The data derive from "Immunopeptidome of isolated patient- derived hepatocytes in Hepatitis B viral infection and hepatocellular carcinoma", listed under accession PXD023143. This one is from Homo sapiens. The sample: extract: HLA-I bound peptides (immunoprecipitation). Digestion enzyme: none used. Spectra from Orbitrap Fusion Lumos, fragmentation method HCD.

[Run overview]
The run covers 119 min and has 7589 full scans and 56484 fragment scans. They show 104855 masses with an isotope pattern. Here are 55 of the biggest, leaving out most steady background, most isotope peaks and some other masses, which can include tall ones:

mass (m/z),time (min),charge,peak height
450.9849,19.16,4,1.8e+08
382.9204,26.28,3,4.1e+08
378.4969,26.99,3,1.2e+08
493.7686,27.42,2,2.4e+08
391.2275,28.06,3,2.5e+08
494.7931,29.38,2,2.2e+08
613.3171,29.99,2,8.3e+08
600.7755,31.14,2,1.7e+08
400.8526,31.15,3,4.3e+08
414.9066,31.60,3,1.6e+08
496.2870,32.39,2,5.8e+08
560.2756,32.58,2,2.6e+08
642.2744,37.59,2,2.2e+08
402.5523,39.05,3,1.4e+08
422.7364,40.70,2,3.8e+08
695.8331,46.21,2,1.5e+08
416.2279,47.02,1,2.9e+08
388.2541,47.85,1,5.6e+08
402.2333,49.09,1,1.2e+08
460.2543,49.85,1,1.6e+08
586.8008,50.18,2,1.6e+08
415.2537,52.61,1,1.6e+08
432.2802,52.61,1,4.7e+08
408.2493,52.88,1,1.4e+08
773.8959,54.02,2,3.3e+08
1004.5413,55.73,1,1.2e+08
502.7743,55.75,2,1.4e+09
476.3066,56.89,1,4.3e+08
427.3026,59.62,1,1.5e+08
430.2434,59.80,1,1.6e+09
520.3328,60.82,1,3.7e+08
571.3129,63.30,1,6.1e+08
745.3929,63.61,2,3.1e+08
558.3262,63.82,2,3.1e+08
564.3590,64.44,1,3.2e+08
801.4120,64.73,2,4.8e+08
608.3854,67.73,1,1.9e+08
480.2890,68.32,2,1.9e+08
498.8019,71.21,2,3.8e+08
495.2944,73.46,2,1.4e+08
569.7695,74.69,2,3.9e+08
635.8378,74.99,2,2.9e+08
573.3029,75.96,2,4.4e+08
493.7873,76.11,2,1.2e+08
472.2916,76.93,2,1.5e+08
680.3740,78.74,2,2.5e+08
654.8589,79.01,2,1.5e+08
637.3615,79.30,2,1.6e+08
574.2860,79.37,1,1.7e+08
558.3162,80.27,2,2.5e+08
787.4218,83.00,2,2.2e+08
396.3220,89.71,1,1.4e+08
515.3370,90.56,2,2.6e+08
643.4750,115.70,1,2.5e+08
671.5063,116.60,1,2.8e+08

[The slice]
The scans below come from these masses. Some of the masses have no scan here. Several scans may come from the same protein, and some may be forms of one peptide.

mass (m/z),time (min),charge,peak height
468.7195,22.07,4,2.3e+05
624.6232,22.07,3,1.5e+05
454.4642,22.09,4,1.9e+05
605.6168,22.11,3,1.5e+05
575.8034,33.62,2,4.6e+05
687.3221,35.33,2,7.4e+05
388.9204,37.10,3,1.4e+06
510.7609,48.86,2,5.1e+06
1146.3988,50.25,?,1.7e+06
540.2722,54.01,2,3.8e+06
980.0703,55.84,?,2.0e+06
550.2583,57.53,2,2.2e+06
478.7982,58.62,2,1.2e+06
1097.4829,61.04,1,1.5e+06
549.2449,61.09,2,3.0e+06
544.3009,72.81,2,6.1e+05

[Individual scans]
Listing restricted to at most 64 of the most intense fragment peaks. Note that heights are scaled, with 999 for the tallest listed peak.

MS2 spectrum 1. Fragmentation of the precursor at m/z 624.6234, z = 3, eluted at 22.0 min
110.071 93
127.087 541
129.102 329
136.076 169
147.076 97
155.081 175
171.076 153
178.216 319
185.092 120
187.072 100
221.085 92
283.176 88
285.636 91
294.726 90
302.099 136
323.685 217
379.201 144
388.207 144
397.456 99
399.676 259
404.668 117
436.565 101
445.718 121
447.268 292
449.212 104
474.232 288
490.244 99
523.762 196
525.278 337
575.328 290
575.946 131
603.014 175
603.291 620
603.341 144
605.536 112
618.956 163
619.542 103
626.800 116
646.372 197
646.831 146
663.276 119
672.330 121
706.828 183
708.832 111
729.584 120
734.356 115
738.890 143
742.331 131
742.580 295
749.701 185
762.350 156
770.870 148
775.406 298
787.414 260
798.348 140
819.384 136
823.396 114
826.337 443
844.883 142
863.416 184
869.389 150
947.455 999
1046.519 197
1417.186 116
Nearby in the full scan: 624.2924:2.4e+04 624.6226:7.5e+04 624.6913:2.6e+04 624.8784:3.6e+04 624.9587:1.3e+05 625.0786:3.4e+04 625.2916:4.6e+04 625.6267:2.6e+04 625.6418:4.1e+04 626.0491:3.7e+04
Assignments: {"immonium Y": 136.076, "int. GDE": 302.099, "y6++": 323.685, "y7-H2O++": 379.201, "y7++": 388.207, "b7-H2O++": 404.668, "y8++": 445.718, "y4": 447.268, "y9++": 474.232, "y10++": 523.762, "y5": 575.328, "prec-CH4SO+++": 603.291, "prec-NH3+++": 618.956, "y6": 646.372, "b6": 663.276, "y7": 775.406, "a7": 798.348, "b7": 826.337, "y9": 947.455, "y10": 1046.519}
First choice: M(ox)GQKDSYVGDEAQSKRG [99%]
From: Actin, cytoplasmic 1 (ACTB, P60709) (or a close relative)

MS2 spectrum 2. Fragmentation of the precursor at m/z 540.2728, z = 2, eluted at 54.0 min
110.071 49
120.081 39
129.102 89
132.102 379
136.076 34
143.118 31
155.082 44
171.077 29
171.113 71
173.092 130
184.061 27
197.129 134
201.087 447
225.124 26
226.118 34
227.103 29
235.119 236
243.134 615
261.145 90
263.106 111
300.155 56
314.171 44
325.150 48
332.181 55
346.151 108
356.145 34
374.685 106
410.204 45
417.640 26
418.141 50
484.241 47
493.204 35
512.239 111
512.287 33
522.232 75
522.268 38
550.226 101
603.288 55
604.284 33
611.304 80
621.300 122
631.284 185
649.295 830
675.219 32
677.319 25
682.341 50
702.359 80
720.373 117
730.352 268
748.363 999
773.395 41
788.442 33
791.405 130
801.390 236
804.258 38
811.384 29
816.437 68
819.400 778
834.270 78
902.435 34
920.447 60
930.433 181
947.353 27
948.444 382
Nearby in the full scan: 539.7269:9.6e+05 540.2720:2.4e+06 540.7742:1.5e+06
Assignments: {"immonium H": 110.071, "y1": 132.102, "int. VA-CO": 143.118, "int. VA": 171.113, "int. AE-CO": 173.092, "int. AE": 201.087, "int. PE": 227.103, "b2": 235.119, "y2-H2O": 243.134, "y2": 261.145, "int. VAE": 300.155, "y3-H2O": 314.171, "b6++": 325.150, "y3": 332.181, "b3-H2O": 346.151, "int. PEE": 356.145, "b7++": 374.685, "b8++": 410.204, "b4": 493.204, "int. PEEGV": 512.239, "a5": 522.232, "b5": 550.226, "int. PEEGVV": 611.304, "a6": 621.300, "b6-H2O": 631.284, "b6": 649.295, "a7": 720.373, "b7-H2O": 730.352, "b7": 748.363, "a8": 791.405, "b8-H2O": 801.390, "b8": 819.400, "a9": 920.447, "b9-H2O": 930.433, "b9": 948.444}
First choice: HPEEGVVAEL [99%]
From: CKLF-like MARVEL transmembrane domain-containing protein 5 (CMTM5, Q96DZ9)

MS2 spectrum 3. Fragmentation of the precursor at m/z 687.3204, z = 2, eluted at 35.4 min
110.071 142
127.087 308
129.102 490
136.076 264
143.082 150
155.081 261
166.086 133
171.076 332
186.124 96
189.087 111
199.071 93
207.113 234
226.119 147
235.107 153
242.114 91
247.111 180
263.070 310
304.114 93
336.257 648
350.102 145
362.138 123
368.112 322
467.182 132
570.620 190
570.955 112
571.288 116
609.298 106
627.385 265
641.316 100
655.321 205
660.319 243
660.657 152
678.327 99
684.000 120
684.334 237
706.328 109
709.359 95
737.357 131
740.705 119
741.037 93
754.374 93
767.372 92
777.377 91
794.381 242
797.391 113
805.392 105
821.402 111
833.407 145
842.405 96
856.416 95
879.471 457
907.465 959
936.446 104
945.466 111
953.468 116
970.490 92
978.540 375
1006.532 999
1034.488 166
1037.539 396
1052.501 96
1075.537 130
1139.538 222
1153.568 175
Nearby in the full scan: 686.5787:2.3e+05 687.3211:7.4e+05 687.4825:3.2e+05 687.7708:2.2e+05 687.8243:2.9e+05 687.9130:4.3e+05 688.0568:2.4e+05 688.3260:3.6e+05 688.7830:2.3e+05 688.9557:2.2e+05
Assignments: {"immonium Y": 136.076, "a2": 207.113, "b2": 235.107, "y3-CH4SO": 304.114, "y3-H2O": 350.102, "int. VM(ox)D": 362.138, "y3": 368.112, "y4": 467.182, "prec-CH4SO++": 655.321, "a7": 709.359, "b7": 737.357, "b8": 794.381, "a9": 879.471, "b9": 907.465, "a10": 978.540, "b10": 1006.532, "y10-H2O": 1034.488, "y10": 1052.501, "y11-CH4SO": 1075.537, "y11": 1139.538, "b11": 1153.568}
First choice: YASGRTTGIVM(ox)DS [99%]
From: Actin, cytoplasmic 1 (ACTB, P60709) (or a close relative)

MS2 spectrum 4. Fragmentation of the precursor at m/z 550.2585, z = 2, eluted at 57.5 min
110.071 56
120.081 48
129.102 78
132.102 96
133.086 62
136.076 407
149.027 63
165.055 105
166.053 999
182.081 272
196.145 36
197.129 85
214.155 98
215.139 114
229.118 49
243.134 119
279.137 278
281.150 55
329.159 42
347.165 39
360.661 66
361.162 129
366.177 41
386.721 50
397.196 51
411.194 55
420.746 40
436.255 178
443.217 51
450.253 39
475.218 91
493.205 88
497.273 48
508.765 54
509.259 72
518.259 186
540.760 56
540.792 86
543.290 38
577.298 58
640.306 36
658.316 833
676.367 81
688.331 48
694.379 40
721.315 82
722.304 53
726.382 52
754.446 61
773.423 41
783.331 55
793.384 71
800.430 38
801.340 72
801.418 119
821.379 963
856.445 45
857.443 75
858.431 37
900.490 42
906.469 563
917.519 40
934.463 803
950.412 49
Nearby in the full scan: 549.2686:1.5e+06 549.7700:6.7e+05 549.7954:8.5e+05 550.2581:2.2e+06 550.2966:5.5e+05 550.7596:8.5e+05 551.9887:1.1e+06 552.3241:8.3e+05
Assignments: {"immonium Y": 136.076, "y1": 166.053, "y2-CH4SO": 215.139, "int. DL": 229.118, "y2": 279.137, "b3": 329.159, "b7++": 411.194, "prec-CH4SO++": 518.259, "b5": 543.290, "b6-H2O": 640.306, "b6": 658.316, "a7": 793.384, "b7": 821.379, "a8": 906.469, "b8": 934.463}
First choice: GRDLTDYLM(ox) [99%]
From: Actin, cytoplasmic 1 (ACTB, P60709) (or a close relative)

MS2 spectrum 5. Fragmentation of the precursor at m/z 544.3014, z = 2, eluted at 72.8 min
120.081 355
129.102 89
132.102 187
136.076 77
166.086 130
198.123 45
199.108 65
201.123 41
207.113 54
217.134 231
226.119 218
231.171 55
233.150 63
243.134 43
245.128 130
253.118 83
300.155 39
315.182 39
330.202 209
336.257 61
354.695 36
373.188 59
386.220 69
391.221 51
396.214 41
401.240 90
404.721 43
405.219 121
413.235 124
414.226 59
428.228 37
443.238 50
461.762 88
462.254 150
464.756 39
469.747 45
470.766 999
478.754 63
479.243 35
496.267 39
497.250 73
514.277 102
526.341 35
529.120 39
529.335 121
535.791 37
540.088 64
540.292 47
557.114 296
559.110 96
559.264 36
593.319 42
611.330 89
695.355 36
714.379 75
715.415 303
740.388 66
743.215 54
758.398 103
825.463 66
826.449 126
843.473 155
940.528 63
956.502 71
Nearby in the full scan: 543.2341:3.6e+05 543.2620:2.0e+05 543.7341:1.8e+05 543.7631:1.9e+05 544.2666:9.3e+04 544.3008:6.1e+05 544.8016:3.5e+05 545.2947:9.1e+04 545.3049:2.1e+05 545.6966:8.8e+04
Assignments: {"immonium F": 120.081, "y1": 132.102, "int. PQ-CO": 198.123, "int. PT": 199.108, "a2": 217.134, "int. PQ": 226.119, "y2": 233.150, "b2": 245.128, "int. WK": 315.182, "y3": 330.202, "b3": 373.188, "int. WKA": 386.220, "y4": 401.240, "y7-H2O++": 413.235, "b7++": 428.228, "int. QWK": 443.238, "y8-H2O++": 461.762, "y8-NH3++": 462.254, "b8-H2O++": 469.747, "y8++": 470.766, "b8++": 478.754, "int. QWKA": 514.277, "y5": 529.335, "prec-NH3++": 535.791, "int. PQWK": 540.292, "b4": 559.264, "int. PQWKA": 611.330, "y6": 715.415, "b6-H2O": 740.388, "b6": 758.398, "y7-H2O": 825.463, "y7-NH3": 826.449, "y7": 843.473, "y8": 940.528, "b8": 956.502}
First choice: FPQWKAPTL [99%]
From: Pepsin A-3 (PGA3, P0DJD8)

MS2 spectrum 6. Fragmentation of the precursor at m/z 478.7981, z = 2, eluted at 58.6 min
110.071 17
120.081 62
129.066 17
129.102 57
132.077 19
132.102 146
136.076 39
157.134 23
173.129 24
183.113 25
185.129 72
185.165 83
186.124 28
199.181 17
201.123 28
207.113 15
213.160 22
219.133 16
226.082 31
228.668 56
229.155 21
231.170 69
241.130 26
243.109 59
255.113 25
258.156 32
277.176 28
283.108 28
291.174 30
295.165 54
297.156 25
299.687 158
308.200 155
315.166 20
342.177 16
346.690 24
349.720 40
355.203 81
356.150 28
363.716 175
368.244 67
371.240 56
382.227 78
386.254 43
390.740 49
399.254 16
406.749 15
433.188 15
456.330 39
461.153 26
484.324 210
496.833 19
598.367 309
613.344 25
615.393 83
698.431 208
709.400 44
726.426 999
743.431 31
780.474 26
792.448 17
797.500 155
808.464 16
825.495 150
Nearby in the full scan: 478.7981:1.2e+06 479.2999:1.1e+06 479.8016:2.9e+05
Assignments: {"y1": 132.102, "y2-H2O": 213.160, "y2": 231.170, "b2-NH3": 241.130, "int. NQ": 243.109, "b2": 258.156, "b5-NH3++": 291.174, "b5++": 299.687, "int. NQV": 342.177, "b6-NH3++": 355.203, "b6++": 363.716, "b3": 371.240, "a4": 456.330, "b4": 484.324, "b5": 598.367, "a6": 698.431, "b6-NH3": 709.400, "b6": 726.426, "a7": 797.500, "b7-NH3": 808.464, "b7": 825.495}
First choice: TRLINQVL [98%]
From: Short coiled-coil protein (SCOC, Q9UIL1)

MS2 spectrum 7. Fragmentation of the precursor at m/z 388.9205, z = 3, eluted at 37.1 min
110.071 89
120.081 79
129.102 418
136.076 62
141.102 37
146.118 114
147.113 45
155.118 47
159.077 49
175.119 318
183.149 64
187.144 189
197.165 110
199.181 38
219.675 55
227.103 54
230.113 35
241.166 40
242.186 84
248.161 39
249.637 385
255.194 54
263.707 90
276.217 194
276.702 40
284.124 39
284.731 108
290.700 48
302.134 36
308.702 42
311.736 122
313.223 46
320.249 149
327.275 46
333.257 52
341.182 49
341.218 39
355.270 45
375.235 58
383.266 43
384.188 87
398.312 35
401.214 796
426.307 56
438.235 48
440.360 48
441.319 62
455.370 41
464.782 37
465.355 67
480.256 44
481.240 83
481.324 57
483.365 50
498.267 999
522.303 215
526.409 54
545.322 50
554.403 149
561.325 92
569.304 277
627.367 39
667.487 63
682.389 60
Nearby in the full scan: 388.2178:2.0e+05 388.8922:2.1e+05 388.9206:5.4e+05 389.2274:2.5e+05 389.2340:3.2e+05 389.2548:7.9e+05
Assignments: {"y1": 175.119, "int. PE": 227.103, "b2": 242.186, "y4++": 249.637, "int. IKI": 355.270, "y3-NH3": 384.188, "y3": 401.214, "int. KIIA": 426.307, "a4": 455.370, "b4-H2O": 465.355, "y4-H2O": 480.256, "y4-NH3": 481.240, "b4": 483.365, "y4": 498.267, "y5": 569.304, "b6": 667.487, "y6": 682.389}
First choice: KIKIIAPPER [99%]
From: Actin, cytoplasmic 1 (ACTB, P60709) (or a close relative)

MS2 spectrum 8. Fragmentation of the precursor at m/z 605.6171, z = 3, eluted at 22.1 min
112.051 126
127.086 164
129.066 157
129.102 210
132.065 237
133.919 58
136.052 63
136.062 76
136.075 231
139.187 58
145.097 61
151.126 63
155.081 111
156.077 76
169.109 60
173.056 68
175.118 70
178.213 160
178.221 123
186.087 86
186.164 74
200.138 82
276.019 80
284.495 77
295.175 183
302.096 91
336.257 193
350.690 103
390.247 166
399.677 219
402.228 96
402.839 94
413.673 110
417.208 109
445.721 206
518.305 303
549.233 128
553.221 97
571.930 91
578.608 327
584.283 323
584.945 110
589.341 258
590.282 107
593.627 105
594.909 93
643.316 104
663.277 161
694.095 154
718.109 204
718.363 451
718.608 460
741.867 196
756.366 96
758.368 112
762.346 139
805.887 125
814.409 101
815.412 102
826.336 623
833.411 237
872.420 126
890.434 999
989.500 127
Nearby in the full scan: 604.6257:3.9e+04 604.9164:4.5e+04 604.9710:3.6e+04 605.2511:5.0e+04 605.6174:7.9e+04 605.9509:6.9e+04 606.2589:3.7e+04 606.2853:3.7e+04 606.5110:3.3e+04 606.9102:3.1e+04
Relative to scan 1, this peptide measures about 57.02 Da lighter. Recurring here: that scan's b6 and b7. Shifted by that mass, divided by the ion's charge: that scan's y4 to 390.247 (y3 here), y5 to 518.305 (y4 here), y6 to 589.341 (y5 here), y6++ to 295.175 (y5++ here), y8++ to 417.208 (y7++ here).
Assignments: {"immonium Y": 136.075, "int. GD": 173.056, "y1": 175.118, "int. GQ": 186.087, "y5++": 295.175, "int. GDE": 302.096, "y6-H2O++": 350.690, "y3": 390.247, "b7++": 413.673, "y7++": 417.208, "y8++": 445.721, "y4": 518.305, "b10++": 549.233, "prec-CH4SO+++": 584.283, "y5": 589.341, "b6": 663.277, "y13++": 741.867, "b7-CH4SO": 762.346, "y14++": 805.887, "b7": 826.336, "y7": 833.411, "y8-H2O": 872.420, "y8": 890.434, "y9": 989.500}
First choice: M(ox)GQKDSYVGDEAQSKR [99%]
From: Actin, cytoplasmic 1 (ACTB, P60709) (or a close relative)

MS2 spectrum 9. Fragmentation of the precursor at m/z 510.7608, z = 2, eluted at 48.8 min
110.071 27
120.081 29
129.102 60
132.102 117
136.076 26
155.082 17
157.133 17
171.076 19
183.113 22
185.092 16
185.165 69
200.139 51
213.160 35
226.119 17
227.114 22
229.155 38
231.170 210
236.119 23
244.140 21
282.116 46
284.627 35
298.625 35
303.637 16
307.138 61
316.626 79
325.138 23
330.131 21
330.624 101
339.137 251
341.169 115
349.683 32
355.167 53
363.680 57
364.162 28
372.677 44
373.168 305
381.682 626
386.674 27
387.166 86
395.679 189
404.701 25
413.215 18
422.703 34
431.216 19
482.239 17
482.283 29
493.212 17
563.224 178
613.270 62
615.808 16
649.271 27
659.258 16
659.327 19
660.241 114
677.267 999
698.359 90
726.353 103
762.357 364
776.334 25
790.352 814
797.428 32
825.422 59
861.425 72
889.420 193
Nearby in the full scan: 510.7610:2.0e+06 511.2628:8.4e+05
Assignments: {"y1": 132.102, "y2-H2O": 213.160, "b2-NH3": 227.114, "y2": 231.170, "b2": 244.140, "b5++": 282.116, "b6-H2O++": 330.131, "b6-NH3++": 330.624, "b6++": 339.137, "b7-H2O++": 386.674, "b7-NH3++": 387.166, "b7++": 395.679, "b5": 563.224, "b6-CH4SO": 613.270, "a6": 649.271, "b6-H2O": 659.258, "b6-NH3": 660.241, "b6": 677.267, "b7-CH4SO": 726.353, "a7": 762.357, "b7": 790.352, "b8-CH4SO": 825.422, "a8": 861.425, "b8": 889.420}
First choice: SRDGM(ox)NIVL [99%]
From: Integrator complex subunit 3 (INTS3, Q68E01)

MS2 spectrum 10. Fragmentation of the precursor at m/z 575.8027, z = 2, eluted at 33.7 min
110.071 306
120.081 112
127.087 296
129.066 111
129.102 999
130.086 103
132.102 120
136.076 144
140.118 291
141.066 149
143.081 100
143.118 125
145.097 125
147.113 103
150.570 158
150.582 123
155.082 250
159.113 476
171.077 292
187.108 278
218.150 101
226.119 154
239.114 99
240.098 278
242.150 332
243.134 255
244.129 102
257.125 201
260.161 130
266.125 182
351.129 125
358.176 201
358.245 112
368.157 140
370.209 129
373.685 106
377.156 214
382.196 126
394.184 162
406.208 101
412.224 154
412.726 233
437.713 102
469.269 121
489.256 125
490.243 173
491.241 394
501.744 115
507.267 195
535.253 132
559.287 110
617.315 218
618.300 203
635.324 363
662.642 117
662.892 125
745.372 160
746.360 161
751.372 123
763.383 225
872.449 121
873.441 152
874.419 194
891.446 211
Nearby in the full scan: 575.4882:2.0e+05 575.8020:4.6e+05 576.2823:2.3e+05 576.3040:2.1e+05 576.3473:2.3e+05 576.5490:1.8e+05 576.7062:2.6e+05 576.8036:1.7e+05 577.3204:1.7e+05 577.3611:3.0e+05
Assignments: {"immonium H": 110.071, "y1": 132.102, "y2-H2O": 242.150, "y2-NH3": 243.134, "y2": 260.161, "b2": 266.125, "y3-H2O": 370.209, "b6-NH3++": 373.685, "b3-NH3": 377.156, "b6++": 382.196, "b3": 394.184, "b7-NH3++": 437.713, "b4-H2O": 489.256, "b4-NH3": 490.243, "b8-NH3++": 501.744, "b4": 507.267, "b5-H2O": 617.315, "b5-NH3": 618.300, "b5": 635.324, "b6-H2O": 745.372, "b6-NH3": 746.360, "b6": 763.383, "b7-H2O": 873.441, "b7-NH3": 874.419, "b7": 891.446}
First choice: QHQLQQQQL [98%]
From: PAX-interacting protein 1 (PAXIP1, Q6ZW49)

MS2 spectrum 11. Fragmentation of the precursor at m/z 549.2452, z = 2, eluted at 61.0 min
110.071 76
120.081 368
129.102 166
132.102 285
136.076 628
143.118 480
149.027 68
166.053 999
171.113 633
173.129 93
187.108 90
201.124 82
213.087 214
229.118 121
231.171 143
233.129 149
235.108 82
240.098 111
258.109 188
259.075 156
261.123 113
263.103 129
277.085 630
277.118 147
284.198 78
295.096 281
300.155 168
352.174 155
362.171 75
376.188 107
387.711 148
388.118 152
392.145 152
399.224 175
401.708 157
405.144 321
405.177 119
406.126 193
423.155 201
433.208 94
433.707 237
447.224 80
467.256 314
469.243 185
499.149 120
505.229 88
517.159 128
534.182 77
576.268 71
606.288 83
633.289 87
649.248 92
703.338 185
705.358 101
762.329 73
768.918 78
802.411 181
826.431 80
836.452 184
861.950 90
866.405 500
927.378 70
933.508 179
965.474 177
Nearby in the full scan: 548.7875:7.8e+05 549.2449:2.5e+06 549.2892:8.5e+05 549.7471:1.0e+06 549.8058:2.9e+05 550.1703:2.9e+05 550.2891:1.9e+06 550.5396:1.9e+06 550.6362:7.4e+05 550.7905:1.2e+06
Assignments: {"immonium F": 120.081, "a2": 143.118, "y1": 166.053, "b2": 171.113, "y2-H2O": 277.085, "b3": 284.198, "y2": 295.096, "int. ALD": 300.155, "int. LDF": 376.188, "int. DFE": 392.145, "b4": 399.224, "y3-H2O": 405.144, "int. FEQ": 405.177, "y3-NH3": 406.126, "y3": 423.155, "int. ALDF": 447.224, "int. LDFE": 505.229, "y4-H2O": 534.182, "y7": 927.378}
First choice: VALDFEQEM(ox) [99%]
From: Actin, cytoplasmic 1 (ACTB, P60709) (or a close relative)
Looks chimeric with: YPSKQFDVL, charge 2, m/z 548.79; its peaks: y1 132.102, y2 231.171, b2 261.123, y7 836.452, b7 866.405, y8 933.508, b8 965.474

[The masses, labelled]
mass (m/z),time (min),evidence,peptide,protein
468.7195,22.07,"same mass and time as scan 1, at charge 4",M(ox)GQKDSYVGDEAQSKRG,ACTB (or a close relative)
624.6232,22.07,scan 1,M(ox)GQKDSYVGDEAQSKRG,ACTB (or a close relative)
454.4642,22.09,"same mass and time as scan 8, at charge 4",M(ox)GQKDSYVGDEAQSKR,ACTB (or a close relative)
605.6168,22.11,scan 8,M(ox)GQKDSYVGDEAQSKR,ACTB (or a close relative)
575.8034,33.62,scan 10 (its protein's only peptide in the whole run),QHQLQQQQL,PAXIP1 (rests on one peptide)
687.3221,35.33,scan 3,YASGRTTGIVM(ox)DS,ACTB (or a close relative)
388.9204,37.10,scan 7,KIKIIAPPER,ACTB (or a close relative)
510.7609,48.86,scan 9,SRDGM(ox)NIVL,INTS3
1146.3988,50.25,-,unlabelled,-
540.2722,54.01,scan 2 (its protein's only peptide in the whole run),HPEEGVVAEL,CMTM5 (rests on one peptide)
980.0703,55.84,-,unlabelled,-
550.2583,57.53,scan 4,GRDLTDYLM(ox),ACTB (or a close relative)
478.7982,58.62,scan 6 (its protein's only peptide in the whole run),TRLINQVL,SCOC (rests on one peptide)
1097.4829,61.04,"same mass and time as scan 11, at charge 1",VALDFEQEM(ox),ACTB (or a close relative)
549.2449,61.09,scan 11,VALDFEQEM(ox),ACTB (or a close relative)
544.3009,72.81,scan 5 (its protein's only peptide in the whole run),FPQWKAPTL,PGA3 (rests on one peptide)

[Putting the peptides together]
- Scans 1, 3, 4, 7, 8 and 11: 6 peptides of Actin, cytoplasmic 1 (ACTB, P60709). These scans cover residues 47-63, 143-155, 182-190, 219-227 and 326-335 of its 375 residues. Each could also come from a close relative.